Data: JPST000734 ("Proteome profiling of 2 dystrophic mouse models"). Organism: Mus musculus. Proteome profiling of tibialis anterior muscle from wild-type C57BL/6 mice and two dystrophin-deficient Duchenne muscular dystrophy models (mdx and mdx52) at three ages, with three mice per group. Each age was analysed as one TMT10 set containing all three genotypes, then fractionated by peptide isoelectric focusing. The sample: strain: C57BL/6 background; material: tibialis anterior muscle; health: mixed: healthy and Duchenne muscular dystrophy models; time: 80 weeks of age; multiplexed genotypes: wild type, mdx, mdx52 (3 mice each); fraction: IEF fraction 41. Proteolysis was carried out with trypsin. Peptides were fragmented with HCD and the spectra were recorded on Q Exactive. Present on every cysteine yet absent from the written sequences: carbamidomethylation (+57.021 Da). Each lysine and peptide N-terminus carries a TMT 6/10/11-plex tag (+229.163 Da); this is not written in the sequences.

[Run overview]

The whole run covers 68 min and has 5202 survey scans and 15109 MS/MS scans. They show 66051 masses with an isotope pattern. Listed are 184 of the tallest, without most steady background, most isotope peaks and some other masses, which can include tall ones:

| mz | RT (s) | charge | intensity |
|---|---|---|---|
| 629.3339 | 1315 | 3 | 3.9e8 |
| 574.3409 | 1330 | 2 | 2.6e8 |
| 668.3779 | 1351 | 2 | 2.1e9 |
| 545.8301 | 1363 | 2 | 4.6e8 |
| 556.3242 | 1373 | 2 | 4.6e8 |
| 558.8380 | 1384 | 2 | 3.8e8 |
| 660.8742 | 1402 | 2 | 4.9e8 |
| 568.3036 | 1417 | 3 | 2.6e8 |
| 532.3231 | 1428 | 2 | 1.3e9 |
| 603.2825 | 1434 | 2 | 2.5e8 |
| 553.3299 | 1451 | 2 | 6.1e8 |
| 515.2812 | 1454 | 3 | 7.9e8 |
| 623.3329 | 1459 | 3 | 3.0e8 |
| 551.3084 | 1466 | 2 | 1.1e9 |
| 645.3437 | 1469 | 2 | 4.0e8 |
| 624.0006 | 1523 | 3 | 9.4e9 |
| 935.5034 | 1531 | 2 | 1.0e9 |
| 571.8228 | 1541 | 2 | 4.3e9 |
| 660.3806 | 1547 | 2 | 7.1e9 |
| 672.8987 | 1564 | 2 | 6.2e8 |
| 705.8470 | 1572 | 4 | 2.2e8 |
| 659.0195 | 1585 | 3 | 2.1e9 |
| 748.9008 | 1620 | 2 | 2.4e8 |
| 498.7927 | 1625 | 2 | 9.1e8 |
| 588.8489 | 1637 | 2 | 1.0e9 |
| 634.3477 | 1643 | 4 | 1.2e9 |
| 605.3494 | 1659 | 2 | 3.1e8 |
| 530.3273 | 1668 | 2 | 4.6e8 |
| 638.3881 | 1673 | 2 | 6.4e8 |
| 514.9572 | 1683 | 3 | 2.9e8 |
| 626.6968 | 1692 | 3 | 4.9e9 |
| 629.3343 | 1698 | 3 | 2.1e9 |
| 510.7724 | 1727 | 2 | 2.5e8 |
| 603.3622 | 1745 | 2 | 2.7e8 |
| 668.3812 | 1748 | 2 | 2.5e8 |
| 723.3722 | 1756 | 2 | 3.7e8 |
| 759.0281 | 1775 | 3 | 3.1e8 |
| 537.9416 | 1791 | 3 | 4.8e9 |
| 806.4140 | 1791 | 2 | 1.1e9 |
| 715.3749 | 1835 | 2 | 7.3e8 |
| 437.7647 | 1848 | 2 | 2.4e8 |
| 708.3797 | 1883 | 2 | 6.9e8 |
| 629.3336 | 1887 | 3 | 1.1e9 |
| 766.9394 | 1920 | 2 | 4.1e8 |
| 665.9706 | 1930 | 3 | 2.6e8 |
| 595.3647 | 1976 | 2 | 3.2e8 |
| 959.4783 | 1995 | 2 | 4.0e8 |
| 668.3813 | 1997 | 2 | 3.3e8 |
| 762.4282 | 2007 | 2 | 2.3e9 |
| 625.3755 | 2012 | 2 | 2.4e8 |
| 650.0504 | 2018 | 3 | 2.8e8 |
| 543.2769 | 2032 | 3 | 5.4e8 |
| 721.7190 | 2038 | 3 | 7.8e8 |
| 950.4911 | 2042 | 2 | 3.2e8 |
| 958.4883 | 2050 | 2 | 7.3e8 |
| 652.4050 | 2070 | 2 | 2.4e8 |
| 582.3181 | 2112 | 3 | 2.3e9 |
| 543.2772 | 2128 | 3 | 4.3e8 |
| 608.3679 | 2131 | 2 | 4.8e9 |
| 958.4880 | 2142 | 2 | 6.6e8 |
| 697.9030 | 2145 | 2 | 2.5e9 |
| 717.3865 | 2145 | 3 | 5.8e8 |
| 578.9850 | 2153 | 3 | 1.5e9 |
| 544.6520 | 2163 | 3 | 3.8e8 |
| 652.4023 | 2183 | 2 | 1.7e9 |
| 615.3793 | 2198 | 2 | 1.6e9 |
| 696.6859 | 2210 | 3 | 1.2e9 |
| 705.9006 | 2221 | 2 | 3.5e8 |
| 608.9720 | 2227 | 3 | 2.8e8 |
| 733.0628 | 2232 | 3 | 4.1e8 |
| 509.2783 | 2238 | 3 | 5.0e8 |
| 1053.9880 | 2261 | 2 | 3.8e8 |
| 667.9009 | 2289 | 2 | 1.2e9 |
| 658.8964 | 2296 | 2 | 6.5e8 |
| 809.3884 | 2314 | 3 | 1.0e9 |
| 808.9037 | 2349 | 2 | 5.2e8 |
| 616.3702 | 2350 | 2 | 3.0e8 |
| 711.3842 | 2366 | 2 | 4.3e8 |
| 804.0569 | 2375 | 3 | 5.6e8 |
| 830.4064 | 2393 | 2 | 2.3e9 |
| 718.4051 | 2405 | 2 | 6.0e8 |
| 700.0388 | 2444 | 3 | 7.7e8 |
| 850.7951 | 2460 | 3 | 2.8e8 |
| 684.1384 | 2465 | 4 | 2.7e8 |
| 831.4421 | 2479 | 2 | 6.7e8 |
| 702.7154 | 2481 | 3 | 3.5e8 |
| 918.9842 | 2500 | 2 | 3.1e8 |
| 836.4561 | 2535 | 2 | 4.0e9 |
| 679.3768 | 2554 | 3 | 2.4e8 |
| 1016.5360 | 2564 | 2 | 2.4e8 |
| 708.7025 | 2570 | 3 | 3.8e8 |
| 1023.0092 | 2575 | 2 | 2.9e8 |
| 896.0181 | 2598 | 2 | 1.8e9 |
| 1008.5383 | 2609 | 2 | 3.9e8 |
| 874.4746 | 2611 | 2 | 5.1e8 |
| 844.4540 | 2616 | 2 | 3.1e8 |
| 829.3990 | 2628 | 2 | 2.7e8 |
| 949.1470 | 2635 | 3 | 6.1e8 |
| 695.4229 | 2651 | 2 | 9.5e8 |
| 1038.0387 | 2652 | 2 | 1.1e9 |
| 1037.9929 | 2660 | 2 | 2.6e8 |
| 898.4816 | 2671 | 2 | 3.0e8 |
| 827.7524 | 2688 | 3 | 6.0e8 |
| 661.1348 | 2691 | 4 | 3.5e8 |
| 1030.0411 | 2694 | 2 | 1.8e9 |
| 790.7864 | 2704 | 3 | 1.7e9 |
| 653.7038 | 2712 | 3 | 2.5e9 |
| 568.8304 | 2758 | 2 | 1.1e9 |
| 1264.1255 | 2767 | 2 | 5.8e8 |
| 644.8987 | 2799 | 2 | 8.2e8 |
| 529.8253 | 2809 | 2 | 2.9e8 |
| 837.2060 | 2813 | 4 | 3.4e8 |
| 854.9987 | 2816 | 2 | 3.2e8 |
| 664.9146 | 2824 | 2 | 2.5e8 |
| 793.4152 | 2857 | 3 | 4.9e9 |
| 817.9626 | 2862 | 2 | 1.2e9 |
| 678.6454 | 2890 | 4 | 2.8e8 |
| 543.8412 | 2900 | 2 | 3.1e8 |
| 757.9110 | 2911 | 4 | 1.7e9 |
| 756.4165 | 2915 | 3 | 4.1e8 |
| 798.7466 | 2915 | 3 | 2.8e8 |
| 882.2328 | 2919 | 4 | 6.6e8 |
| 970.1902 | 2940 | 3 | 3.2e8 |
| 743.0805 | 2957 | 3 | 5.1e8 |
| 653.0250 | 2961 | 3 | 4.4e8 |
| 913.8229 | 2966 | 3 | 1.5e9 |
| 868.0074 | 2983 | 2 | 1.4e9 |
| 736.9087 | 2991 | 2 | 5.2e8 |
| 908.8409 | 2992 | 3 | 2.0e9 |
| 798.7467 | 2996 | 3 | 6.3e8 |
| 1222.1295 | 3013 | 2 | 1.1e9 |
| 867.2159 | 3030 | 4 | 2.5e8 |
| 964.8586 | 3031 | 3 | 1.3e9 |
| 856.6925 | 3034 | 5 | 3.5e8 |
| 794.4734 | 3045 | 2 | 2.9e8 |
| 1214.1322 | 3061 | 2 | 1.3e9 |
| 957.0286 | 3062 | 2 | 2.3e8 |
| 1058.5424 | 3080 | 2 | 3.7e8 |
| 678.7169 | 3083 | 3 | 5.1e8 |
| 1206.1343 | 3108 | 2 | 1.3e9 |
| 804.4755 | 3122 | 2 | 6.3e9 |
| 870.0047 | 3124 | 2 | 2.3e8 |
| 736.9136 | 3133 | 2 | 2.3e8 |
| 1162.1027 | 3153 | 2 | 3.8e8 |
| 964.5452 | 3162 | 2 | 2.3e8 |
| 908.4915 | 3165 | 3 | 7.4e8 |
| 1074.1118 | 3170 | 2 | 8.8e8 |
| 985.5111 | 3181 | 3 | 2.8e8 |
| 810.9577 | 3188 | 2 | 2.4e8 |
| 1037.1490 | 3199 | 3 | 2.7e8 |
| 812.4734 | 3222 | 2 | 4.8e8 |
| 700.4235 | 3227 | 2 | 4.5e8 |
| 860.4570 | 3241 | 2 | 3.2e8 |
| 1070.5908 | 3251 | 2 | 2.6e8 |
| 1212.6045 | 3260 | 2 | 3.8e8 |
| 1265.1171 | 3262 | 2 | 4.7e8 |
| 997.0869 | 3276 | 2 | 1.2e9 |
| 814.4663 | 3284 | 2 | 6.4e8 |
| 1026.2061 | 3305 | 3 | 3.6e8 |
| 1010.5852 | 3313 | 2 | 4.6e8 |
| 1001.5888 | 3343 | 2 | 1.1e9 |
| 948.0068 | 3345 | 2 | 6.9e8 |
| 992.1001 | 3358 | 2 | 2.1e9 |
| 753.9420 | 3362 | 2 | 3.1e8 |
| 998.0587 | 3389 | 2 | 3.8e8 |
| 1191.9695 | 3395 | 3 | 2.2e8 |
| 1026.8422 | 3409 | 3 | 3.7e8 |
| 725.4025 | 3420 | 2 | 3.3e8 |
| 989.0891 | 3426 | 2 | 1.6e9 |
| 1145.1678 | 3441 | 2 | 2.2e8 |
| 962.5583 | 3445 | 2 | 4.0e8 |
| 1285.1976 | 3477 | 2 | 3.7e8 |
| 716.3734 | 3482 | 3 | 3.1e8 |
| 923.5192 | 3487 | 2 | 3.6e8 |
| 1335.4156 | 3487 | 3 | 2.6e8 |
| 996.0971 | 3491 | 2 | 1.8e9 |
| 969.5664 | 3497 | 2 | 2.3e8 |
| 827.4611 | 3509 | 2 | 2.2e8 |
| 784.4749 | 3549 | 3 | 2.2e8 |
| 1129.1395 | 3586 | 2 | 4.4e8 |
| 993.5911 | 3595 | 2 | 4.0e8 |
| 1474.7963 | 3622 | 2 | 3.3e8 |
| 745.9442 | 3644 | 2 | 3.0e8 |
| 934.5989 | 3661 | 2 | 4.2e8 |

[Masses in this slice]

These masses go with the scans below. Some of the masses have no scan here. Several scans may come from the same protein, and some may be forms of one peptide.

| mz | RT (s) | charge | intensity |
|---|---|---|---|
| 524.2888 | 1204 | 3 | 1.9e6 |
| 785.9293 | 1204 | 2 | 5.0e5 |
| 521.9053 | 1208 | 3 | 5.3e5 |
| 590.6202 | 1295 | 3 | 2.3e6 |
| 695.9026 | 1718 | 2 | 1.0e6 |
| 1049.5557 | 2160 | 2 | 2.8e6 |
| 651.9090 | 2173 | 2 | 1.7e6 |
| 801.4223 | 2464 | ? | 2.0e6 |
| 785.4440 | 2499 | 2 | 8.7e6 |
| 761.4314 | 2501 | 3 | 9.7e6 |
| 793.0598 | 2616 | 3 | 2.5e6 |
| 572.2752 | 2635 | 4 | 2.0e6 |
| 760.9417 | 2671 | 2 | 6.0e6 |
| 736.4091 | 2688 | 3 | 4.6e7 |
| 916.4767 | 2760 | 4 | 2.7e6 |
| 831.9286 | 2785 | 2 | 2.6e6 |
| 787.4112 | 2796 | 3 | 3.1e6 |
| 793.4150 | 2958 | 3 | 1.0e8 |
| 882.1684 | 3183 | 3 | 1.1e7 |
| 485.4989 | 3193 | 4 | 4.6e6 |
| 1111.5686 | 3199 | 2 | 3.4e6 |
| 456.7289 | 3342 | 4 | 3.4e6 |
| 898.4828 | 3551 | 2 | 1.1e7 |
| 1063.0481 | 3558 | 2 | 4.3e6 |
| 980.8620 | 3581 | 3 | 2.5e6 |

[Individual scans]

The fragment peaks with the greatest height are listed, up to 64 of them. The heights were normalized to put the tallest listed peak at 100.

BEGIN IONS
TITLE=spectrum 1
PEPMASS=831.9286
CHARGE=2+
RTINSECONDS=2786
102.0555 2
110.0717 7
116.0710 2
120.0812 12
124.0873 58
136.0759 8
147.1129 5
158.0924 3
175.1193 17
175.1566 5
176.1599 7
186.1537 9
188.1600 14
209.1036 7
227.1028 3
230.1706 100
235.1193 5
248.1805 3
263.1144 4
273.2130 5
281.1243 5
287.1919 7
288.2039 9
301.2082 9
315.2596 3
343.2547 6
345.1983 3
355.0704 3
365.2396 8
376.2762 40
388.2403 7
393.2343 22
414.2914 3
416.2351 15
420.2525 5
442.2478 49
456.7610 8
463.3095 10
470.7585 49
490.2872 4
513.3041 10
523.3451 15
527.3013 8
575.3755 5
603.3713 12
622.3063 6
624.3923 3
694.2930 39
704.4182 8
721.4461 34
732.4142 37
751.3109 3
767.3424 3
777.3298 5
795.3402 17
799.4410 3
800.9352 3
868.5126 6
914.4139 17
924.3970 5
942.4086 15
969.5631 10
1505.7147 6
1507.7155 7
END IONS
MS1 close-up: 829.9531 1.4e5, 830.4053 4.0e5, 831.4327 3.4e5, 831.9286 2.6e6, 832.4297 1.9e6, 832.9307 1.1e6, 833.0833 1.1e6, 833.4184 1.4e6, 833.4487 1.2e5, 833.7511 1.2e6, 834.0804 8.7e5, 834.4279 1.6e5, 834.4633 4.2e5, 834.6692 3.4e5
Rank 1: GEM[Dioxidation]DTFPTFK (90%)
Source protein: ATP synthase peripheral stalk subunit F6, mitochondrial (Atp5pf, P97450)
Fragment ions: E immonium = 102.0555, F immonium = 120.0812, whole tag = 230.1706, b1 = 287.1919, y1 = 376.2762, a2 = 388.2403, b2 = 416.2351, y2 = 523.3451, y3 = 624.3923, b4 = 694.2930, y4-NH3 = 704.4182, y4 = 721.4461, a5 = 767.3424, b5-H2O = 777.3298, b5 = 795.3402, y5 = 868.5126, a6 = 914.4139, b6-H2O = 924.3970, b6 = 942.4086, y6 = 969.5631

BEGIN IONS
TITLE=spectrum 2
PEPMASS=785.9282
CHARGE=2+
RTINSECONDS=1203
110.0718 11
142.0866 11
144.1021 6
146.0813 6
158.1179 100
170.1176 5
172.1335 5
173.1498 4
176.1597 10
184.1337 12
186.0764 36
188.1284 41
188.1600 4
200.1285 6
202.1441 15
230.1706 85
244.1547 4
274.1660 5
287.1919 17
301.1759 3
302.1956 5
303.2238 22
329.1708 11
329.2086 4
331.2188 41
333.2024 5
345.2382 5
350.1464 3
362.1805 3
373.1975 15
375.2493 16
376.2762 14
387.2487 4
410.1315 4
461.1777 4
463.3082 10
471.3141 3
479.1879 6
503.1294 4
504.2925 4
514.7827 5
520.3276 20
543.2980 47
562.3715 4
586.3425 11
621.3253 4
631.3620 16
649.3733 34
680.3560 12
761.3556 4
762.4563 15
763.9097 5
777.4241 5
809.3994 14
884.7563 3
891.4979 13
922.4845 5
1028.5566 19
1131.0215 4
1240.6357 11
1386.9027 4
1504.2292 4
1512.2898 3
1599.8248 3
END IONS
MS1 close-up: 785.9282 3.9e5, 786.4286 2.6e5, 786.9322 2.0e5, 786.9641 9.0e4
Rank 1: TPDHEIQ[Deamidated]GSK (99%)
Source protein: Myotilin (Myot, Q9JIF9)
Fragment ions: H immonium = 110.0718, whole tag = 230.1706, a1 = 303.2238, b1 = 331.2188, internal PDH = 350.1464, y1 = 376.2762, y2 = 463.3082, internal PDHE = 479.1879, y7++ = 514.7827, y3 = 520.3276, b3 = 543.2980, y4-H2O = 631.3620, y4 = 649.3733, b4 = 680.3560, y5 = 762.4563, b5 = 809.3994, y6 = 891.4979, b6 = 922.4845, y7 = 1028.5566, y9 = 1240.6357

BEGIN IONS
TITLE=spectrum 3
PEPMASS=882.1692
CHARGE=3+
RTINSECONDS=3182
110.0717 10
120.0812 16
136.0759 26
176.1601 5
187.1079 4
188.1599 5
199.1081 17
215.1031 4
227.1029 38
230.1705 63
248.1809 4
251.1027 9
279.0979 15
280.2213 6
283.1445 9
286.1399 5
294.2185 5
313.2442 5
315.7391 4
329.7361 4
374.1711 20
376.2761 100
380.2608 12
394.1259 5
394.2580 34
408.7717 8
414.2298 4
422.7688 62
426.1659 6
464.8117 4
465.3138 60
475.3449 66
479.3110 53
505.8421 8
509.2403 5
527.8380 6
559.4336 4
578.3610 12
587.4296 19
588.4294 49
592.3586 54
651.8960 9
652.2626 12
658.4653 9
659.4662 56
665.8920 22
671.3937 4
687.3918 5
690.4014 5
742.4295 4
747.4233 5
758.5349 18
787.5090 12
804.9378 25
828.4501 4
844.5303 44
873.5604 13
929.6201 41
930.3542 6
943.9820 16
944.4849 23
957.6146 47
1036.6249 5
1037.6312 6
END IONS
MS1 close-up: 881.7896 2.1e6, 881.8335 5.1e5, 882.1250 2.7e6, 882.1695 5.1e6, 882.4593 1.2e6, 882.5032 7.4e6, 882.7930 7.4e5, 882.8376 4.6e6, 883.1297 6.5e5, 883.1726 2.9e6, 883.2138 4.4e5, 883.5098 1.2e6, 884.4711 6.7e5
Rank 1: KAEGIPEFYDYDVALVK (99%)
Source protein: Complement C2 (Gm20547, B8JJN0)
Fragment ions: F immonium = 120.0812, Y immonium = 136.0759, internal DV-CO = 187.1079, internal PE-CO = 199.1081, internal DV = 215.1031, internal PE = 227.1029, whole tag = 230.1705, internal YD-CO = 251.1027, internal YD = 279.0979, internal DVA = 286.1399, b1++ = 294.2185, b2++ = 329.7361, internal PEF = 374.1711, y1 = 376.2761, internal DYD = 394.1259, b3++ = 394.2580, b4++ = 422.7688, internal FYD = 426.1659, y2 = 475.3449, b5++ = 479.3110, b6++ = 527.8380, a1 = 559.4336, b1 = 587.4296, y3 = 588.4294, b7++ = 592.3586, internal PEFYD = 652.2626, b2 = 658.4653, y4 = 659.4662, b8++ = 665.8920, b9++ = 747.4233, y5 = 758.5349, b3 = 787.5090, b10++ = 804.9378, b4 = 844.5303, y6 = 873.5604, a5 = 929.6201, b12++ = 943.9820, b12++ isotope = 944.4849, b5 = 957.6146, y7 = 1036.6249, b6-NH3 = 1037.6312

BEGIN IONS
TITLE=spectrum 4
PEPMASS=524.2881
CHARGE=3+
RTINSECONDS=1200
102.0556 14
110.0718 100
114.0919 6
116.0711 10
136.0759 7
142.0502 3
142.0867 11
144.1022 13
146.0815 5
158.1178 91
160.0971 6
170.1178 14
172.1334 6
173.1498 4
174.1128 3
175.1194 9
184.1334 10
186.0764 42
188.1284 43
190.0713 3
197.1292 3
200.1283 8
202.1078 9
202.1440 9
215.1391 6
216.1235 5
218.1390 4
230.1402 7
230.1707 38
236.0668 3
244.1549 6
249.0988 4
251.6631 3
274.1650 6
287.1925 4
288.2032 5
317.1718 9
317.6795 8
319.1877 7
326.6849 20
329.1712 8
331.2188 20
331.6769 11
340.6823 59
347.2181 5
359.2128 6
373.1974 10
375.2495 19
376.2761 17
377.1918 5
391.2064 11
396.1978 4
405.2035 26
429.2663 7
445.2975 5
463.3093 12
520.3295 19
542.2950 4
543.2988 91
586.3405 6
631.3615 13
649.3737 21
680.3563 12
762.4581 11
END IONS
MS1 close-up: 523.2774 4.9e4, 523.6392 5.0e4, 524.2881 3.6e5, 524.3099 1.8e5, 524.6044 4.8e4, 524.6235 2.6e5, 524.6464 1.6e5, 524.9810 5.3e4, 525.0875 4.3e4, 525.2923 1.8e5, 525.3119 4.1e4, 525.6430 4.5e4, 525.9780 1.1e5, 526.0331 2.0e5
The same neutral mass as scan 2, in a different charge state and at about the same time. Recurring here: that scan's b1, b3, b4, y1, y2, y3, y4 and y5.
Rank 1: TPDHEIQ[Deamidated]GSK (99%)
Source protein: Myotilin (Myot, Q9JIF9)
Fragment ions: E immonium = 102.0556, H immonium = 110.0718, whole tag = 230.1707, y3-H2O++ = 251.6631, b1 = 331.2188, b4-H2O++ = 331.6769, b4++ = 340.6823, y1 = 376.2761, b5-H2O++ = 396.1978, b5++ = 405.2035, y2-H2O = 445.2975, y2 = 463.3093, y3 = 520.3295, b3 = 543.2988, y4-H2O = 631.3615, y4 = 649.3737, b4 = 680.3563, y5 = 762.4581

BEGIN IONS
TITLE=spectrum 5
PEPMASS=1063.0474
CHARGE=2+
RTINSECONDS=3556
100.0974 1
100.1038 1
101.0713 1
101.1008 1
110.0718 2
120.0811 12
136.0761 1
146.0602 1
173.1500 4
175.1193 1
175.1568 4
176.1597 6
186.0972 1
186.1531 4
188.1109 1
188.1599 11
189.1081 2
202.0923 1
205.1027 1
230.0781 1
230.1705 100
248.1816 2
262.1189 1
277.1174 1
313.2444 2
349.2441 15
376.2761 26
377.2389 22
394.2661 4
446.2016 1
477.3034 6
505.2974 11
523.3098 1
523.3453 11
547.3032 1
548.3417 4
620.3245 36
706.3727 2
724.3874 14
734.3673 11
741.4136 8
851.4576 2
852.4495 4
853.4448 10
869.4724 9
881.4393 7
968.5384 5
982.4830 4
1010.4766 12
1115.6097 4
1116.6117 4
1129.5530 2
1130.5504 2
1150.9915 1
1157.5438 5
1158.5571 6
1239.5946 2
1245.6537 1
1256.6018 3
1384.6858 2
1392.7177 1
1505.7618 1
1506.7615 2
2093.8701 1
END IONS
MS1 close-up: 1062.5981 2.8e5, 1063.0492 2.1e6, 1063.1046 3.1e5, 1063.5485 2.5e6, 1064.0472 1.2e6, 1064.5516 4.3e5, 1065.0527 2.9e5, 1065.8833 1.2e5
Rank 1: FQDNFEFVQW[Dioxidation]FK (90%)
Source protein: Microtubule-associated protein RP/EB family member 1 (Mapre1, Q61166)
Fragment ions: Q immonium = 101.0713, F immonium = 120.0811, internal DN = 230.0781, whole tag = 230.1705, internal NF = 262.1189, internal FE = 277.1174, a1 = 349.2441, y1 = 376.2761, b1 = 377.2389, internal VQW[Dioxidation] = 446.2016, a2 = 477.3034, b2 = 505.2974, y2 = 523.3453, b3 = 620.3245, a4 = 706.3727, y3-NH3 = 724.3874, b4 = 734.3673, y3 = 741.4136, y4-H2O = 851.4576, y4-NH3 = 852.4495, a5 = 853.4448, y4 = 869.4724, b5 = 881.4393, y5 = 968.5384, a6 = 982.4830, b6 = 1010.4766, y6 = 1115.6097, y6 isotope = 1116.6117, a7 = 1129.5530, a7 isotope = 1130.5504, b7 = 1157.5438, b7 isotope = 1158.5571, b8-NH3 = 1239.5946, b9 = 1384.6858, y9 = 1505.7618, y9 isotope = 1506.7615

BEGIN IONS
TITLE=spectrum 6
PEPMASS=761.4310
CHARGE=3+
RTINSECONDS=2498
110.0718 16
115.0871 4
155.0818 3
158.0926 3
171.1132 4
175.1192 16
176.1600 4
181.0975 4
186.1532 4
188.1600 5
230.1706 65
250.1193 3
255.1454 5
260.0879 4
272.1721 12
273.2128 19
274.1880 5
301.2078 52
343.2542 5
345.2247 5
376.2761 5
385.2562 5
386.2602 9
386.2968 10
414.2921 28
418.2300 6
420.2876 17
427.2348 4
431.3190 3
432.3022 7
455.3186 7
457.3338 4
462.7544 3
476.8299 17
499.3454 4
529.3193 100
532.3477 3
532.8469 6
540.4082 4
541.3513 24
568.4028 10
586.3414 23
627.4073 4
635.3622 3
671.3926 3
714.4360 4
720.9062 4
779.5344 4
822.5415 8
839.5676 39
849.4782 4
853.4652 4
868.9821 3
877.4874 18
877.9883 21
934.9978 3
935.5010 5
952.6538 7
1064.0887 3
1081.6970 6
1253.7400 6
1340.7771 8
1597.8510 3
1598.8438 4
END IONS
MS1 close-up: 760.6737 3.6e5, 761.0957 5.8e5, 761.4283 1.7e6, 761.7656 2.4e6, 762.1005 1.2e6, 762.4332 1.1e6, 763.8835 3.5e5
Rank 1: AIN[Deamidated]GPTSASGDEIPKLPR (99%)
Source protein: RNA-binding protein FXR1 (Fxr1, Q61584)
Fragment ions: internal GP = 155.0818, y1-NH3 = 158.0926, y1 = 175.1192, whole tag = 230.1706, y2-NH3 = 255.1454, internal SGD = 260.0879, y2 = 272.1721, a1 = 273.2128, b1 = 301.2078, y3 = 385.2562, a2 = 386.2968, b2 = 414.2921, y5++ = 420.2876, internal PK = 455.3186, y6++ = 476.8299, b3 = 529.3193, y7-H2O++ = 532.3477, y7++ = 541.3513, internal IPK = 568.4028, b4 = 586.3414, y5-NH3 = 822.5415, y5 = 839.5676, b7-H2O = 853.4652, y15-NH3++ = 868.9821, y15++ = 877.4874, y15++ isotope = 877.9883, y16++ = 934.9978, y16++ isotope = 935.5010, y6 = 952.6538, y7 = 1081.6970, y9 = 1253.7400, y10 = 1340.7771

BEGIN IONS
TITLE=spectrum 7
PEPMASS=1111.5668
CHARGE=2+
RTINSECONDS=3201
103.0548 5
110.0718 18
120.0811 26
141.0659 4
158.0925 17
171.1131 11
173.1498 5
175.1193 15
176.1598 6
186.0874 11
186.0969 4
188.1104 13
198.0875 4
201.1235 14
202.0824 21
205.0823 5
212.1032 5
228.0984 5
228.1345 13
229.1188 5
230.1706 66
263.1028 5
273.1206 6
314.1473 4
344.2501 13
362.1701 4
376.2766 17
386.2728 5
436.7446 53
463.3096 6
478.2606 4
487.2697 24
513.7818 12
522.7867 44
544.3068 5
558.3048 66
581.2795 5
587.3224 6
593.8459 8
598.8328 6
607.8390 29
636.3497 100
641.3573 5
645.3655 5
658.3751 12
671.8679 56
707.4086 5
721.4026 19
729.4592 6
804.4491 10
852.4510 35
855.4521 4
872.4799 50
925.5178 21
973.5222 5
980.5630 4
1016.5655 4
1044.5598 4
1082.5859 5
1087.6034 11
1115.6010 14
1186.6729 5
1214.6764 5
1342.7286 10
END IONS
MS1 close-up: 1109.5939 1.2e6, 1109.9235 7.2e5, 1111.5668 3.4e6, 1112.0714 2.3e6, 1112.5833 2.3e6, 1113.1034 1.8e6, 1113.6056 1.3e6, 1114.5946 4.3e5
Rank 1: RGTGGVDTAAVGAVFDISNAD (99%)
Source protein: Creatine kinase M-type (Ckm, P07310)
Fragment ions: F immonium = 120.0811, internal NA-CO = 158.0925, internal AV = 171.1131, internal NA = 186.0874, internal IS = 201.1235, internal SN = 202.0824, y2 = 205.0823, internal AVG = 228.1345, internal DI = 229.1188, whole tag = 230.1706, internal FD = 263.1028, internal SNA = 273.1206, internal VFD = 362.1701, b1 = 386.2728, b10++ = 558.3048, b11-H2O++ = 598.8328, b11++ = 607.8390, b12++ = 636.3497, b5-NH3 = 641.3573, b13++ = 671.8679, b14++ = 721.4026, b16++ = 852.4510, b7-NH3 = 855.4521, b7 = 872.4799, b8 = 973.5222, a9 = 1016.5655, b9 = 1044.5598, a10 = 1087.6034, b10 = 1115.6010, a11 = 1186.6729, b11 = 1214.6764, b13 = 1342.7286

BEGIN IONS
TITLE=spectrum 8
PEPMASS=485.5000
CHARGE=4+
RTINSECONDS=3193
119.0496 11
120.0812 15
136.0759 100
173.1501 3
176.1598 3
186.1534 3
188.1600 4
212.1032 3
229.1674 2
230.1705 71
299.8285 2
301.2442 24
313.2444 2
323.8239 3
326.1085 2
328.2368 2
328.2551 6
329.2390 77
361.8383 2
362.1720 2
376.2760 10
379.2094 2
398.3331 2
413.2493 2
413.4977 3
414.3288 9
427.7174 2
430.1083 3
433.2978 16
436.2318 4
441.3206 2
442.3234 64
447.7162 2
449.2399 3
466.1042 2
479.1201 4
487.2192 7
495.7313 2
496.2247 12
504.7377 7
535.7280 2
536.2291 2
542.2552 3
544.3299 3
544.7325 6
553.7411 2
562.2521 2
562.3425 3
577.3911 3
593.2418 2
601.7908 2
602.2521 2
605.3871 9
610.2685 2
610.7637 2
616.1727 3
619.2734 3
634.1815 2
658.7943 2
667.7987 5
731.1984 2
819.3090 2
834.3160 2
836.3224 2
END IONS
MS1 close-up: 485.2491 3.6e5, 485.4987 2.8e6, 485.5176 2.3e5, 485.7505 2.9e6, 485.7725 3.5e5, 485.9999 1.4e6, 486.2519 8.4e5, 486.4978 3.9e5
Rank 1: VLYPNDNFFEGK with a potassium ion in place of a proton (+37.956 Da); the site is not settled (90%)
Source protein: Glycogen phosphorylase, muscle form (Pygm, Q9WUB3) (or a close relative)
Fragment ions: F immonium = 120.0812, Y immonium = 136.0759, internal PN = 212.1032, whole tag = 230.1705, a1 = 301.2442, b1 = 329.2390, y1 = 376.2760, a2 = 414.3288, y2 = 433.2978, b2 = 442.3234, y5++ = 447.7162, y6-H2O++ = 495.7313, y6-NH3++ = 496.2247, y6++ = 504.7377, y7-NH3++ = 553.7411, y7++ = 562.2521, a3 = 577.3911, b3 = 605.3871, y8-H2O++ = 610.2685, y8-NH3++ = 610.7637, y8++ = 619.2734, y9-H2O++ = 658.7943, y9++ = 667.7987

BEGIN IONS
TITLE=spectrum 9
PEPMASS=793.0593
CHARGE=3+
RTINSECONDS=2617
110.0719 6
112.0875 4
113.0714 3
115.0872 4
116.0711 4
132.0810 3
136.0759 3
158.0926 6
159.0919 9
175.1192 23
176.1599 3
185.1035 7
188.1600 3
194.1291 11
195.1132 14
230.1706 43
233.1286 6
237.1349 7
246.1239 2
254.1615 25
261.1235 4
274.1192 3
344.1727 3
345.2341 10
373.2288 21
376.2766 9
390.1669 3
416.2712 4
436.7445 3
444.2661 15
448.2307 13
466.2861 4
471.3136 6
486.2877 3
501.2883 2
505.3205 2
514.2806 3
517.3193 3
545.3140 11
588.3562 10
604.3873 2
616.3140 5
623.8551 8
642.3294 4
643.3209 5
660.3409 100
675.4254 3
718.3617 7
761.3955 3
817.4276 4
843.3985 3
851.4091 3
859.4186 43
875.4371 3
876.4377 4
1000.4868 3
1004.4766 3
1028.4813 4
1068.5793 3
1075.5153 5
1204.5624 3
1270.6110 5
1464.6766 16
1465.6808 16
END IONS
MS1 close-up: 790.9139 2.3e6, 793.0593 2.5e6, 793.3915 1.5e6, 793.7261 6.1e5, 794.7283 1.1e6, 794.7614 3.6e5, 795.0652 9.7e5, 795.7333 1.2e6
Rank 1: E[Methyl]ATDPRPYEAENAIESWR (90%)
Source protein: F-actin-capping protein subunit alpha-2 (Capza2, P47754)
Fragment ions: R-NH3 immonium = 112.0875, Y immonium = 136.0759, y1-NH3 = 158.0926, W immonium = 159.0919, y1 = 175.1192, whole tag = 230.1706, internal PY-CO = 233.1286, internal SW-CO = 246.1239, internal PR = 254.1615, internal PY = 261.1235, internal SW = 274.1192, y2-NH3 = 344.1727, a1 = 345.2341, b1 = 373.2288, internal PYE = 390.1669, a2 = 416.2712, b2 = 444.2661, y3 = 448.2307, internal PRPY = 514.2806, a3 = 517.3193, b3 = 545.3140, b4-H2O = 642.3294, b9-NH3++ = 643.3209, b4 = 660.3409, y6 = 761.3955, y14++ = 859.4186, y7 = 875.4371, y7 isotope = 876.4377, y8 = 1004.4766, y9 = 1075.5153, y10 = 1204.5624, y12 = 1464.6766, y12 isotope = 1465.6808

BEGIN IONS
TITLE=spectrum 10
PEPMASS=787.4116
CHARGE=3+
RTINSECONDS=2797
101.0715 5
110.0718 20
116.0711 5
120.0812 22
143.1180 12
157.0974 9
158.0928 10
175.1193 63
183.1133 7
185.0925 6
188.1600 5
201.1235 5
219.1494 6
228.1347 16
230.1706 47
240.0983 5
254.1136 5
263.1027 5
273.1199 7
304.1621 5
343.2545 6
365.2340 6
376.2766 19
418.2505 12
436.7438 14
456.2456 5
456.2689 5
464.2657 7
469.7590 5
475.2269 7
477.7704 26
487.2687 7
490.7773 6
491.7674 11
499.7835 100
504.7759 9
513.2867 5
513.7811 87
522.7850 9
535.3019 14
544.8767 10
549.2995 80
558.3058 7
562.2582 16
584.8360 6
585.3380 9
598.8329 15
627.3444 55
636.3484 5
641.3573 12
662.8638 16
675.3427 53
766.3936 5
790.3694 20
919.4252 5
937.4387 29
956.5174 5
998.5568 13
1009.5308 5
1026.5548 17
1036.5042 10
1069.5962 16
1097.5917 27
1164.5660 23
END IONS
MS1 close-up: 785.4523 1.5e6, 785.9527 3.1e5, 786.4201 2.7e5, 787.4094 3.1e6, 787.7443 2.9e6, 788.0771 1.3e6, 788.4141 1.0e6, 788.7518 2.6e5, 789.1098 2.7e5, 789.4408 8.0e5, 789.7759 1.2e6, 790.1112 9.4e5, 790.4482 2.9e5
Rank 1: unknown

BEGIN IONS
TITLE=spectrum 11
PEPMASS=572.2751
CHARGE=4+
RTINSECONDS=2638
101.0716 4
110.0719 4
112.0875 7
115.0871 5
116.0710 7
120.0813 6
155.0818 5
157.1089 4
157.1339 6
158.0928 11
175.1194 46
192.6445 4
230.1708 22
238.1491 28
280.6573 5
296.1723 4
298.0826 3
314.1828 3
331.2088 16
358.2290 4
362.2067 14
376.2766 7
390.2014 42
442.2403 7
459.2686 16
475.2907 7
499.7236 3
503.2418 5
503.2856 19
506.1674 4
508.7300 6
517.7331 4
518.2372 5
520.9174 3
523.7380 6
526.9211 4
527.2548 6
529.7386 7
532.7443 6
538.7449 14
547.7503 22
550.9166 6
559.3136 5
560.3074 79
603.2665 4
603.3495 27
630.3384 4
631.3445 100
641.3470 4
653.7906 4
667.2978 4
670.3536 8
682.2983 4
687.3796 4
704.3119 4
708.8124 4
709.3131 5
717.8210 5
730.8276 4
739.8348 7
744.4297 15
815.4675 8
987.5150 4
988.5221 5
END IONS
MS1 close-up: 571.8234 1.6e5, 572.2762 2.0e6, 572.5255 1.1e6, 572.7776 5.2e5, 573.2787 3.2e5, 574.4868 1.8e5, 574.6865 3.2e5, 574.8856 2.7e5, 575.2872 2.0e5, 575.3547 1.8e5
Rank 1: CIGAIAM[Oxidation]TEPGAGSDLQGVR plus a calcium ion in place of two protons (+37.947 Da), site not determined (80%); alternatively CIGAIAMTEP[Oxidation]GAGSDLQGVR, carrying a calcium ion in place of two protons (+37.947 Da) at an undetermined site (5%)
These differ only in where the modification sits.
Source protein: Long-chain specific acyl-CoA dehydrogenase, mitochondrial (Acadl, P51174)
Fragment ions (first sequence): Q immonium = 101.0716, R-NH3 immonium = 112.0875, internal PG = 155.0818, y1-H2O = 157.1089, y1-NH3 = 158.0928, y1 = 175.1194, whole tag = 230.1708, y3-NH3 = 314.1828, y3 = 331.2088, a1 = 362.2067, b1 = 390.2014, y4-NH3 = 442.2403, y4 = 459.2686, a2 = 475.2907, b2 = 503.2856, y11-H2O++ = 538.7449, y11++ = 547.7503, b3 = 560.3074, y12-H2O++ = 603.2665, a4 = 603.3495, b4 = 631.3445, y13-H2O++ = 653.7906, b5 = 744.4297, b6 = 815.4675

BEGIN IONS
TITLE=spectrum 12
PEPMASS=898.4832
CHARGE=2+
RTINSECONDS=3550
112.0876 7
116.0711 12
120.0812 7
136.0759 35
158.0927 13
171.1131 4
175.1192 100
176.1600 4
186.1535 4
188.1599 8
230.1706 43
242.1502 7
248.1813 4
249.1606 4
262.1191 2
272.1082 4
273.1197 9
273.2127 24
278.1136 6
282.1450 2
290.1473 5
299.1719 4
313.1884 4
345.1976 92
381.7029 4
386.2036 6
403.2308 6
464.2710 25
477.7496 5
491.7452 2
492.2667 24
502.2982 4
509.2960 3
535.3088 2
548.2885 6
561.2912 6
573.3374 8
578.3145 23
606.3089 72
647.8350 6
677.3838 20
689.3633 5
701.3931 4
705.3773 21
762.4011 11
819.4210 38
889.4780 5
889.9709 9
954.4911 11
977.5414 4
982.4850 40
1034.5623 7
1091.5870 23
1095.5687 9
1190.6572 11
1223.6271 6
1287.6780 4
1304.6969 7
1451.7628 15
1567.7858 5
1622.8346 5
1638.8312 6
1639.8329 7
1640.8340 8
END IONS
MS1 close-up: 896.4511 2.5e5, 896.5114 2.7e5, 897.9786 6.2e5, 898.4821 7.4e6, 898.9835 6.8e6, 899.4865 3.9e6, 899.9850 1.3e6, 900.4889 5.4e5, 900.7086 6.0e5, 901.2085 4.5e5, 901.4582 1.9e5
Rank 1: DFNVGGYIQAVLDR (99%)
Source protein: Glycogen phosphorylase, muscle form (Pygm, Q9WUB3)
Fragment ions: R-NH3 immonium = 112.0876, F immonium = 120.0812, Y immonium = 136.0759, y1-NH3 = 158.0927, internal AV = 171.1131, y1 = 175.1192, whole tag = 230.1706, internal IQ = 242.1502, internal FN = 262.1191, y2-NH3 = 273.1197, internal GGY = 278.1136, y2 = 290.1473, internal QAV = 299.1719, internal IQA = 313.1884, b1 = 345.1976, y3-NH3 = 386.2036, y3 = 403.2308, a2 = 464.2710, b2 = 492.2667, y4 = 502.2982, y5 = 573.3374, a3 = 578.3145, b3 = 606.3089, a4 = 677.3838, y6 = 701.3931, b4 = 705.3773, b5 = 762.4011, b6 = 819.4210, precursor-H2O++ = 889.4780, precursor-NH3++ = 889.9709, a7 = 954.4911, y8 = 977.5414, b7 = 982.4850, y9 = 1034.5623, y10 = 1091.5870, b8 = 1095.5687, y11 = 1190.6572, b9 = 1223.6271, y12-NH3 = 1287.6780, y12 = 1304.6969, y13 = 1451.7628

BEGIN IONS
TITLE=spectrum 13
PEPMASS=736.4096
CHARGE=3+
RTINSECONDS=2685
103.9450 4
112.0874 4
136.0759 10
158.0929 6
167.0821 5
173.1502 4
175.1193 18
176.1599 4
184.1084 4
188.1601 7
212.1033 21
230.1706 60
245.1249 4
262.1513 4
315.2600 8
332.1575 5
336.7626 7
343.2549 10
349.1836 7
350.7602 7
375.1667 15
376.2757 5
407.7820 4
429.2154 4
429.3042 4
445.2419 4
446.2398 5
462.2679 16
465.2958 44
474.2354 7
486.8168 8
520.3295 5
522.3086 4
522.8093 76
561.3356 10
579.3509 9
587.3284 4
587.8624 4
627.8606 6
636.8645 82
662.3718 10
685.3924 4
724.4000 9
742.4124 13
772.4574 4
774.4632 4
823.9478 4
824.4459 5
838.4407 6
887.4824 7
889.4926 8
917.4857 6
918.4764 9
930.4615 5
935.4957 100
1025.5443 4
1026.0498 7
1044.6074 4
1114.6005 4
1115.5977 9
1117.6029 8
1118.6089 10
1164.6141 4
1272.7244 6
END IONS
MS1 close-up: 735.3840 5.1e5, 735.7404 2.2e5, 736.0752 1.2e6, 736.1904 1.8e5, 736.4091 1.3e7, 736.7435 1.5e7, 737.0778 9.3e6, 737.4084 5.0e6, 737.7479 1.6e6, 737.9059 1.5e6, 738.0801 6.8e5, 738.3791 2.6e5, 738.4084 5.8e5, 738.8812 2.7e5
Rank 1: LKGGDDLDPNYVLSSR (99%)
Source protein: Creatine kinase M-type (Ckm, P07310)
Fragment ions: R-NH3 immonium = 112.0874, Y immonium = 136.0759, y1-NH3 = 158.0929, y1 = 175.1193, internal PN-CO = 184.1084, internal PN = 212.1033, whole tag = 230.1706, y2-NH3 = 245.1249, y2 = 262.1513, a1 = 315.2600, y3-NH3 = 332.1575, b1 = 343.2549, y3 = 349.1836, b2++ = 350.7602, internal PNY = 375.1667, b4++ = 407.7820, y4-NH3 = 445.2419, y4 = 462.2679, b5++ = 465.2958, internal PNYV = 474.2354, b6++ = 522.8093, y5 = 561.3356, b7++ = 579.3509, b8-H2O++ = 627.8606, b8++ = 636.8645, b9++ = 685.3924, y6 = 724.4000, b10++ = 742.4124, b11++ = 823.9478, b11++ isotope = 824.4459, y7 = 838.4407, y8-H2O = 917.4857, y8-NH3 = 918.4764, y8 = 935.4957, b6 = 1044.6074, b8 = 1272.7244

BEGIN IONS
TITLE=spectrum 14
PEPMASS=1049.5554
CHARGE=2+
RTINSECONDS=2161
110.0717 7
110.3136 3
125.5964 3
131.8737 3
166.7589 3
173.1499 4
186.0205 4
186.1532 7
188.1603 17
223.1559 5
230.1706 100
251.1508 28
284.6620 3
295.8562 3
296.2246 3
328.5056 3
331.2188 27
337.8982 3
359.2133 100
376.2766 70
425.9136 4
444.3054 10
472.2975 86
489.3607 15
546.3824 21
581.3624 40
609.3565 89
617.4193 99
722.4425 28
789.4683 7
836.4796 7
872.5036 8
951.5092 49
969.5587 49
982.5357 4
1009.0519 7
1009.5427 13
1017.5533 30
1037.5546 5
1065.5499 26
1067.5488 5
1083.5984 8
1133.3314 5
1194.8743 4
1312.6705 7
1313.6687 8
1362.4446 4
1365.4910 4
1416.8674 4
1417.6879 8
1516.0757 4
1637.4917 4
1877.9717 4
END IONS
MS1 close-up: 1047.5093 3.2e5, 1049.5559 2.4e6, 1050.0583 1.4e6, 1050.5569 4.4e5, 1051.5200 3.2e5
Rank 1: ELHLNDNPM[Oxidation]GDAGLK (99%)
Source protein: Ribonuclease inhibitor (Rnh1, Q91VI7)
Fragment ions: H immonium = 110.0717, internal LH-CO = 223.1559, whole tag = 230.1706, internal LH = 251.1508, a1 = 331.2188, b1 = 359.2133, y1 = 376.2766, a2 = 444.3054, b2 = 472.2975, y2 = 489.3607, y3 = 546.3824, a3 = 581.3624, b3 = 609.3565, y4 = 617.4193, b4 = 722.4425, y6 = 789.4683, b5 = 836.4796, y7-CH4SO = 872.5036, b6 = 951.5092, y8-CH4SO = 969.5587, precursor-CH4SO++ = 1017.5533, a7 = 1037.5546, b7 = 1065.5499, y9-CH4SO = 1083.5984, y11-CH4SO = 1312.6705, y11-CH4SO isotope = 1313.6687, b11-CH4SO = 1417.6879

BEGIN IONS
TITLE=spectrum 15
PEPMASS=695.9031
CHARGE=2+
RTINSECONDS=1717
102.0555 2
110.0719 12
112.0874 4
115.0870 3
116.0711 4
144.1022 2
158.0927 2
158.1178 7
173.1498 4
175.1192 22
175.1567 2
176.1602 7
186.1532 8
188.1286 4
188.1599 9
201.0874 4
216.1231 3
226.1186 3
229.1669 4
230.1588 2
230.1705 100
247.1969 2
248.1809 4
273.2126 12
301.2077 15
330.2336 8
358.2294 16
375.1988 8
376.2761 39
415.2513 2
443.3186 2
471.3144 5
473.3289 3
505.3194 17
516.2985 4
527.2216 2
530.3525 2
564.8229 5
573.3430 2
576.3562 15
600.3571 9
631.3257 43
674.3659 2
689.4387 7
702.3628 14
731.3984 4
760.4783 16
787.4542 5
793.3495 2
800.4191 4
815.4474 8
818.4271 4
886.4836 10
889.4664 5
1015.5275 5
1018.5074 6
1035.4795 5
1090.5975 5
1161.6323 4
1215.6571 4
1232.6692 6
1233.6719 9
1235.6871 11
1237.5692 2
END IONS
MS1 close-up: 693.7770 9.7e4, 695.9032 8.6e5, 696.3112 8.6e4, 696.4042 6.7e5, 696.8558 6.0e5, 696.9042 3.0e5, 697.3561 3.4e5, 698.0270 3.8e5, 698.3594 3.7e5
Rank 1: AGGTN[Deamidated]ALAEK (99%)
Source protein: Myosin light chain kinase 2, skeletal/cardiac muscle (Mylk2, Q8VCR8)
Fragment ions: E immonium = 102.0555, internal AE = 201.0874, whole tag = 230.1705, a1 = 273.2126, b1 = 301.2077, a2 = 330.2336, b2 = 358.2294, y1 = 376.2761, b3 = 415.2513, y2 = 505.3194, b4 = 516.2985, y3 = 576.3562, b5 = 631.3257, a6 = 674.3659, y4 = 689.4387, b6 = 702.3628, y5 = 760.4783, a7 = 787.4542, b7 = 815.4474, b8 = 886.4836, b9 = 1015.5275, y9 = 1090.5975

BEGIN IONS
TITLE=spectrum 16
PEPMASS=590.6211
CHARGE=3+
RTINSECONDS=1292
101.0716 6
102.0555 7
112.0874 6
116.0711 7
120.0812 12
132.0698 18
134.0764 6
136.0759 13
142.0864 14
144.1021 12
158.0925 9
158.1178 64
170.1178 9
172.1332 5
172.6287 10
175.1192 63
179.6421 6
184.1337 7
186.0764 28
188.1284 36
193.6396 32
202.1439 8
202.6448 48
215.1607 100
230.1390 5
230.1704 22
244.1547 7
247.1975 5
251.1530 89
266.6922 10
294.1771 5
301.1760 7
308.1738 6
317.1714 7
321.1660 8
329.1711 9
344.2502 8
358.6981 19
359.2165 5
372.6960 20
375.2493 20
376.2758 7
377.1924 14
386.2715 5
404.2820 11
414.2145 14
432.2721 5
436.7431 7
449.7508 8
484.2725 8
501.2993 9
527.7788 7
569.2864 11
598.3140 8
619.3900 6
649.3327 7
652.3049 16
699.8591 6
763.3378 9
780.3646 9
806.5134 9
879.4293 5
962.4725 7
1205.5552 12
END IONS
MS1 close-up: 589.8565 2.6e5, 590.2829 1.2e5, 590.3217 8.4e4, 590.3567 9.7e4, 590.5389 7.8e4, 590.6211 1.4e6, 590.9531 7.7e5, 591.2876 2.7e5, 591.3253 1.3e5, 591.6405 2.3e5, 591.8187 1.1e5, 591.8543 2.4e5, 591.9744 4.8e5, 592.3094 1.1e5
Rank 1: RN[Deamidated]NEM[Oxidation]VQFNTDR (99%)
Source protein: Myotilin (Myot, Q9JIF9)
Fragment ions: Q immonium = 101.0716, E immonium = 102.0555, R-NH3 immonium = 112.0874, F immonium = 120.0812, y1-NH3 = 158.0925, y1 = 175.1192, b1++ = 193.6396, whole tag = 230.1704, b2++ = 251.1530, b3++ = 308.1738, b4++ = 372.6960, b1 = 386.2715, b2-NH3 = 484.2725, b2 = 501.2993, precursor-CH4SO+++ = 569.2864, b3-NH3 = 598.3140, y5 = 652.3049, y6-NH3 = 763.3378, y6 = 780.3646, y7 = 879.4293, y8-CH4SO = 962.4725, y10-CH4SO = 1205.5552

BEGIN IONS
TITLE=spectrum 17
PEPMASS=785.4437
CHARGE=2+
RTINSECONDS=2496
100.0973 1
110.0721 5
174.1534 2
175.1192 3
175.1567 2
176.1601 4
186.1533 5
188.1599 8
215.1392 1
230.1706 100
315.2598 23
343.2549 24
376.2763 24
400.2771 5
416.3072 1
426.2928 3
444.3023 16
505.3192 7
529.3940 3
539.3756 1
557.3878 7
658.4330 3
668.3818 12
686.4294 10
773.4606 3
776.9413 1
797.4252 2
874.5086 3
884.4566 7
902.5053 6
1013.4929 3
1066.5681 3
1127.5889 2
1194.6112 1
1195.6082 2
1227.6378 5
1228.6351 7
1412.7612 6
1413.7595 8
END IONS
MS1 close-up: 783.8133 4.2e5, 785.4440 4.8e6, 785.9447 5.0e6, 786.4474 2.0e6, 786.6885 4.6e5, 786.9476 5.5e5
Rank 1: ITLESEYEK (99%)
Source protein: Cytochrome c oxidase assembly protein COX16 homolog, mitochondrial (Cox16, Q9CR63)
Fragment ions: internal TL = 215.1392, whole tag = 230.1706, a1 = 315.2598, b1 = 343.2549, y1 = 376.2763, a2 = 416.3072, b2-H2O = 426.2928, b2 = 444.3023, y2 = 505.3192, a3 = 529.3940, b3-H2O = 539.3756, b3 = 557.3878, a4 = 658.4330, y3 = 668.3818, b4 = 686.4294, b5 = 773.4606, y4 = 797.4252, a6 = 874.5086, y5 = 884.4566, b6 = 902.5053, y6 = 1013.4929, b8 = 1194.6112, y8 = 1227.6378, y8 isotope = 1228.6351

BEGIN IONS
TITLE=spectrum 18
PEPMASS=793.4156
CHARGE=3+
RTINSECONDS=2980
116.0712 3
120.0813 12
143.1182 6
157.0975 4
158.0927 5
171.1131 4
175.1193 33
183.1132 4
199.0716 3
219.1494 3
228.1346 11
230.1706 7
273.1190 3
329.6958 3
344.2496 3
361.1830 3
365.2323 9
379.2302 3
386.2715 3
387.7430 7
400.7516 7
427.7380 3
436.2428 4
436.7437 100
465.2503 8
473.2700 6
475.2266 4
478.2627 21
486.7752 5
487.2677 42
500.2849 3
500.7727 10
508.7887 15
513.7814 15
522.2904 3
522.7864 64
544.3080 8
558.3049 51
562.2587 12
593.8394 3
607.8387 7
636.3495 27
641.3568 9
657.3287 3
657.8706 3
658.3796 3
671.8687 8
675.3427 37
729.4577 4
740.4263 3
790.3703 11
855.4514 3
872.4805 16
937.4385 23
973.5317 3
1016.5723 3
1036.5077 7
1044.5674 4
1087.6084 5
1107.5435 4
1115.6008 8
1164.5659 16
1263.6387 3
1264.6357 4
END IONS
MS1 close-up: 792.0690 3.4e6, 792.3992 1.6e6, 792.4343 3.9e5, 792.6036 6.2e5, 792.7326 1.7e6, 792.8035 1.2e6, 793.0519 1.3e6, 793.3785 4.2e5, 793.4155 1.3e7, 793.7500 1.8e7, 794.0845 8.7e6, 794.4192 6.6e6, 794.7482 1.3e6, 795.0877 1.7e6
Against scan 7, the neutral mass is about 156.11 Da heavier. The peaks in common include scan 7's b7, b8, b9, b10, b10++, b11++, b12++ and b13++. Shifted by that mass: scan 7's y2 to 361.1830 (y3 here).
Rank 1: RGTGGVDTAAVGAVFDISNADR (99%)
Source protein: Creatine kinase M-type (Ckm, P07310)
Fragment ions: F immonium = 120.0813, internal AV-CO = 143.1182, internal GV = 157.0975, y1-NH3 = 158.0927, internal AV = 171.1131, y1 = 175.1193, internal AVG = 228.1346, whole tag = 230.1706, y2-NH3 = 273.1190, b5++ = 329.6958, y3 = 361.1830, b6++ = 379.2302, b1 = 386.2715, b7-H2O++ = 427.7380, b7++ = 436.7437, y4 = 475.2266, b8-H2O++ = 478.2627, b8++ = 487.2677, b9-H2O++ = 513.7814, b9++ = 522.7864, b10++ = 558.3049, y5 = 562.2587, b11++ = 607.8387, b12++ = 636.3495, b5-NH3 = 641.3568, y6-H2O = 657.3287, b5 = 658.3796, b13++ = 671.8687, y6 = 675.3427, b6-NH3 = 740.4263, y7 = 790.3703, b7-NH3 = 855.4514, b7 = 872.4805, y8 = 937.4385, b8 = 973.5317, a9 = 1016.5723, y9 = 1036.5077, b9 = 1044.5674, a10 = 1087.6084, y10 = 1107.5435, b10 = 1115.6008, y11 = 1164.5659, y12 = 1263.6387, y12 isotope = 1264.6357

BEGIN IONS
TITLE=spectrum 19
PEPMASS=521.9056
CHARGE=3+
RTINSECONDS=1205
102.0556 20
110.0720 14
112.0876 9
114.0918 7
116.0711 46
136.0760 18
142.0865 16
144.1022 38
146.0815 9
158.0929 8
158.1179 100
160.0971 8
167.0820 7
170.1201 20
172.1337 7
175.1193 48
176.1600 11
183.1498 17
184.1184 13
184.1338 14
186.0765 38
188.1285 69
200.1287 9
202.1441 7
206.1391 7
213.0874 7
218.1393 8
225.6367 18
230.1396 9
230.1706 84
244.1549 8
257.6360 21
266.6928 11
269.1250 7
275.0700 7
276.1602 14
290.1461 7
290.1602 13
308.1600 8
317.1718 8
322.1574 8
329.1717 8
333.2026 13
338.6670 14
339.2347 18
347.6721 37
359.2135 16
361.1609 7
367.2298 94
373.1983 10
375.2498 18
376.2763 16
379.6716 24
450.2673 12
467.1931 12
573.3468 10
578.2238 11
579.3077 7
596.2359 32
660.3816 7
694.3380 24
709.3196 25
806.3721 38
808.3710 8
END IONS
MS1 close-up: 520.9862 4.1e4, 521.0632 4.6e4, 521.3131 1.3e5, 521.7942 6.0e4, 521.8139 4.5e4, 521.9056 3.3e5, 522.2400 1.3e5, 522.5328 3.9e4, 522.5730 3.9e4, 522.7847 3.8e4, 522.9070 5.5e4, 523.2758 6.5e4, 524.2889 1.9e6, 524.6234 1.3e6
Rank 1: HM[Oxidation]EDPLEM[Dioxidation]ER (85%)
Source protein: Cytoglobin (Cygb, Q9CX80)
Fragment ions: E immonium = 102.0556, H immonium = 110.0720, R-NH3 immonium = 112.0876, y1-NH3 = 158.0929, y1 = 175.1193, b1++ = 184.1184, whole tag = 230.1706, b2++ = 257.6360, b3++ = 322.1574, a1 = 339.2347, b1 = 367.2298, b4++ = 379.6716, b2-CH4SO = 450.2673, y3 = 467.1931, y4-H2O = 578.2238, b3-CH4SO = 579.3077, y4 = 596.2359, b4-CH4SO = 694.3380, y5 = 709.3196, y6 = 806.3721

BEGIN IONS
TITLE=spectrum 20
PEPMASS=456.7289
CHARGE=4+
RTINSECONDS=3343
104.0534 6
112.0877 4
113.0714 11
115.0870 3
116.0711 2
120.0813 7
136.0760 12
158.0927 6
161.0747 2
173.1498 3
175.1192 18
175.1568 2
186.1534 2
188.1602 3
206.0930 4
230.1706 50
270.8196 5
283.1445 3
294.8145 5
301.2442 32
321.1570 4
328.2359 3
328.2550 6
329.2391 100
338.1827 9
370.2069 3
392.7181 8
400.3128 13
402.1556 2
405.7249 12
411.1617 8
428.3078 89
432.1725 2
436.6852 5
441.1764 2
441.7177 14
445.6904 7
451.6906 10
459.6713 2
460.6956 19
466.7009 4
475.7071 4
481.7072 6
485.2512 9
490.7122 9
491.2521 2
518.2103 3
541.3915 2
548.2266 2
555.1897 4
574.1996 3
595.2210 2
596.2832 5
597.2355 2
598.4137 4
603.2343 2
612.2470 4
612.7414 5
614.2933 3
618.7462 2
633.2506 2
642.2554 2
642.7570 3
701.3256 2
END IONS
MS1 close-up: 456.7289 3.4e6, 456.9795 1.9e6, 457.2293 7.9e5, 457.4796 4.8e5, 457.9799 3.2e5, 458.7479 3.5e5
Rank 1: no peptide assigned

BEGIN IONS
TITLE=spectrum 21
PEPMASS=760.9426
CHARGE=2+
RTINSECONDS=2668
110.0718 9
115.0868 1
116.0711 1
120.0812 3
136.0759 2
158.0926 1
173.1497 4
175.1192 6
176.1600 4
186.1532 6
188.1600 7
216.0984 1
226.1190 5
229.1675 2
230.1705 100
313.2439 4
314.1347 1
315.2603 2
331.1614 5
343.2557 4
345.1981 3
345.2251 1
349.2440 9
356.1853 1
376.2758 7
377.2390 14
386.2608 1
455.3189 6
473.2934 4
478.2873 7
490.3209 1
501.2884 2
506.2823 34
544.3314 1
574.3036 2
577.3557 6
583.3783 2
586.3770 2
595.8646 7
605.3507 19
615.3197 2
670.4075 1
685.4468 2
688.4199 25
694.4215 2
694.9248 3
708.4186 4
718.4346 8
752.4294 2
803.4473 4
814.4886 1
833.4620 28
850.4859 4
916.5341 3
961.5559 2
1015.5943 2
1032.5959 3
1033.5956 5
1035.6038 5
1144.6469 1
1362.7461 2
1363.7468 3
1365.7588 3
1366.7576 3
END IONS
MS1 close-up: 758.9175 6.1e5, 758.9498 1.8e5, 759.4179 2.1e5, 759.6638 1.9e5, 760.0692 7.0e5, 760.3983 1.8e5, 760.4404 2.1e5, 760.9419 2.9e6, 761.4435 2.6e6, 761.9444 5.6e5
Rank 1: FEVIDKPQS (99%)
Source protein: ATP synthase peripheral stalk subunit F6, mitochondrial (Atp5pf, P97450)
Fragment ions: F immonium = 120.0812, y2-H2O = 216.0984, internal PQ = 226.1190, whole tag = 230.1705, y3-NH3 = 314.1347, y3 = 331.1614, a1 = 349.2440, b1 = 377.2390, internal KP = 455.3189, internal DK = 473.2934, a2 = 478.2873, b2 = 506.2823, a3 = 577.3557, internal KPQ = 583.3783, internal IDK = 586.3770, b6++ = 595.8646, b3 = 605.3507, y4-H2O = 670.4075, internal VIDK = 685.4468, y4 = 688.4199, b8++ = 708.4186, b4 = 718.4346, precursor-NH3++ = 752.4294, y5 = 803.4473, b5 = 833.4620, y6 = 916.5341, y7 = 1015.5943, y8 = 1144.6469

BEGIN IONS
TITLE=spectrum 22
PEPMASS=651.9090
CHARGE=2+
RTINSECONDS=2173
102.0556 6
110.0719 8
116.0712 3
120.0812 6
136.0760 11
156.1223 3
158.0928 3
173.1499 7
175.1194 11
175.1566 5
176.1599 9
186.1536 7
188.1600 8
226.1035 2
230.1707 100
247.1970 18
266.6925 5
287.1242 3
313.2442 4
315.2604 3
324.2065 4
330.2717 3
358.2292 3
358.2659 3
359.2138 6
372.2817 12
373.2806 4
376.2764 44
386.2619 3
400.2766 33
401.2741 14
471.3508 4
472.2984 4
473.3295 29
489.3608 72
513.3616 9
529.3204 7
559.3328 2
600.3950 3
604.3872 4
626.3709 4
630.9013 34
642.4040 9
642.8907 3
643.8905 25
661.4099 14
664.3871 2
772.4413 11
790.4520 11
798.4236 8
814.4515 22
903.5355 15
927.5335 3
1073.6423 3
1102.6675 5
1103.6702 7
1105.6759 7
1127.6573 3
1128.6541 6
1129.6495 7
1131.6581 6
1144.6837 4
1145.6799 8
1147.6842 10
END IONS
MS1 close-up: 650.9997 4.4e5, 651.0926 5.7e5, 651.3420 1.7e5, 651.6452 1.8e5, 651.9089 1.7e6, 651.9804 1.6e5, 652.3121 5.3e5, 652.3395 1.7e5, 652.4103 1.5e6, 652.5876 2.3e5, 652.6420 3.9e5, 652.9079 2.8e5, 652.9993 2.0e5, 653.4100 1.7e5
Rank 1: IADLGDIK (98%)
Source protein: Disintegrin and metalloproteinase domain-containing protein 24 (Adam24, Q9R160)
Fragment ions: whole tag = 230.1707, a1 = 315.2604, y1-H2O = 358.2659, y1 = 376.2764, y2-H2O = 471.3508, y2 = 489.3608, b3 = 529.3204, y3 = 604.3872, b4 = 642.4040, y4 = 661.4099, b6 = 814.4515, b7 = 927.5335

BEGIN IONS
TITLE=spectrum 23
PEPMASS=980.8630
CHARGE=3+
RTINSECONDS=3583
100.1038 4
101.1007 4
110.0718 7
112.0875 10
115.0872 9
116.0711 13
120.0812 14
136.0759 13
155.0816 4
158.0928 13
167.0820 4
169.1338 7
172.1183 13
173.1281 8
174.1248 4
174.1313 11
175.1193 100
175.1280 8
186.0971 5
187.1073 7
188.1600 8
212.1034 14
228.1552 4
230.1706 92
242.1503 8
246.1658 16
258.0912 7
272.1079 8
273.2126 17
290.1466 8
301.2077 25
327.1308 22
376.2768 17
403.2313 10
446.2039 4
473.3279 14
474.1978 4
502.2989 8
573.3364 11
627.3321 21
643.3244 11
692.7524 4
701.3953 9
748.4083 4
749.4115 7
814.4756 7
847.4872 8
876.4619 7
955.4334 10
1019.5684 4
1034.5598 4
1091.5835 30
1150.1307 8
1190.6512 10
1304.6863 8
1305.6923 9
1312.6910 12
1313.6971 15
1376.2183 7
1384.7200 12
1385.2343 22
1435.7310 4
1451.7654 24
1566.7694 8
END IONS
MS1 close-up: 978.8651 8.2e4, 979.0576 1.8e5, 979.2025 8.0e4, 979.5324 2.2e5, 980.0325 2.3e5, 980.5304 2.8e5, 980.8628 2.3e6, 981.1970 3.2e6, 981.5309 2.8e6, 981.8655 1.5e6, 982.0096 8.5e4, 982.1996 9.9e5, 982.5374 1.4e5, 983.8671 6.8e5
Relative to scan 12, this peptide measures about 1144.62 Da heavier. The peaks in common include that scan's y4, y5, y6, y9, y10, y11, y12 and y13.
Rank 1: AP[Oxidation]NDFNLKDFNVGGYIQAVLDR (60%)
Source protein: Glycogen phosphorylase, muscle form (Pygm, Q9WUB3), if the peptide is right
Fragment ions: R-NH3 immonium = 112.0875, F immonium = 120.0812, Y immonium = 136.0759, y1-NH3 = 158.0928, y1 = 175.1193, whole tag = 230.1706, internal IQ = 242.1503, a1 = 273.2126, y2 = 290.1466, b1 = 301.2077, y3 = 403.2313, y4 = 502.2989, y5 = 573.3364, b4 = 643.3244, y6 = 701.3953, y7 = 814.4756, y9 = 1034.5598, y10 = 1091.5835, y11 = 1190.6512, y12 = 1304.6863, y12 isotope = 1305.6923, y13 = 1451.7654

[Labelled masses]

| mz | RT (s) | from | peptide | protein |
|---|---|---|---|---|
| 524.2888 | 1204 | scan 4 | TPDHEIQ[Deamidated]GSK | Myot |
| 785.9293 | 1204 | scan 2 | TPDHEIQ[Deamidated]GSK | Myot |
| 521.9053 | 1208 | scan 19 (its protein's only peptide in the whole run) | HM[Oxidation]EDPLEM[Dioxidation]ER | Cygb (rests on one peptide) |
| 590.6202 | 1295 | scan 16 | RN[Deamidated]NEM[Oxidation]VQFNTDR | Myot |
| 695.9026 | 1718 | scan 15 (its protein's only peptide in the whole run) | AGGTN[Deamidated]ALAEK | Mylk2 (rests on one peptide) |
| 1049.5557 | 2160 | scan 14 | ELHLNDNPM[Oxidation]GDAGLK | Rnh1 |
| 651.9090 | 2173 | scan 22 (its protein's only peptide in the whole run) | IADLGDIK | Adam24 (rests on one peptide) |
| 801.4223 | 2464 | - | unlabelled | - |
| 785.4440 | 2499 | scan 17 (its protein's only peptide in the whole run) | ITLESEYEK | Cox16 (rests on one peptide) |
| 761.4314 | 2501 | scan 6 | AIN[Deamidated]GPTSASGDEIPKLPR | Fxr1 |
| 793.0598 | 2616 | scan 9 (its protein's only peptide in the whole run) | E[Methyl]ATDPRPYEAENAIESWR | Capza2 (rests on one peptide) |
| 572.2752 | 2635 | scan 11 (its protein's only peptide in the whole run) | CIGAIAM[Oxidation]TEPGAGSDLQGVR with a calcium ion in place of two protons (+37.947 Da); the site is not settled (site uncertain) | Acadl (rests on one peptide) |
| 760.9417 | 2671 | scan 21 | FEVIDKPQS | Atp5pf |
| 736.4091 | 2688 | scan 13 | LKGGDDLDPNYVLSSR | Ckm |
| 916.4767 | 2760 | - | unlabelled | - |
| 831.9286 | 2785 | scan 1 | GEM[Dioxidation]DTFPTFK | Atp5pf |
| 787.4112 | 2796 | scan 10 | unlabelled | - |
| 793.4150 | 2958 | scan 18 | RGTGGVDTAAVGAVFDISNADR | Ckm |
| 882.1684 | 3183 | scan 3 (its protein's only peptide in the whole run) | KAEGIPEFYDYDVALVK | Complement C2 (B8JJN0) (rests on one peptide) |
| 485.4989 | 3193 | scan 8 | VLYPNDNFFEGK with a potassium ion in place of a proton (+37.956 Da) (unlocalised) | Pygm (or a close relative) |
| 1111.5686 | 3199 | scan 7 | RGTGGVDTAAVGAVFDISNAD | Ckm |
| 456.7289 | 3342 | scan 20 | unlabelled | - |
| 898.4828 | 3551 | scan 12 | DFNVGGYIQAVLDR | Pygm |
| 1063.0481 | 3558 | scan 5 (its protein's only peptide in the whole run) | FQDNFEFVQW[Dioxidation]FK | Mapre1 (rests on one peptide) |
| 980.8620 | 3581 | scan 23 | AP[Oxidation]NDFNLKDFNVGGYIQAVLDR (uncertain) | Pygm, if the peptide is right |

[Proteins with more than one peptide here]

- Scans 1 and 21: 2 peptides of ATP synthase peripheral stalk subunit F6, mitochondrial (Atp5pf, P97450). These scans cover residues 85-94 and 100-108 of its 108 residues.
- Scans 2, 4 and 16: 2 peptides of Myotilin (Myot, Q9JIF9). These scans cover residues 144-153 and 382-393 of its 496 residues.
- Scans 7, 13 and 18: 3 peptides of Creatine kinase M-type (Ckm, P07310). These scans cover residues 115-130 and 320-341 of its 381 residues.
- Scans 8 and 12: 2 peptides of Glycogen phosphorylase, muscle form (Pygm, Q9WUB3). These scans cover residues 257-270 and 279-290 of its 842 residues. 1 of the peptides could also come from a close relative. Scan 23 may belong here too.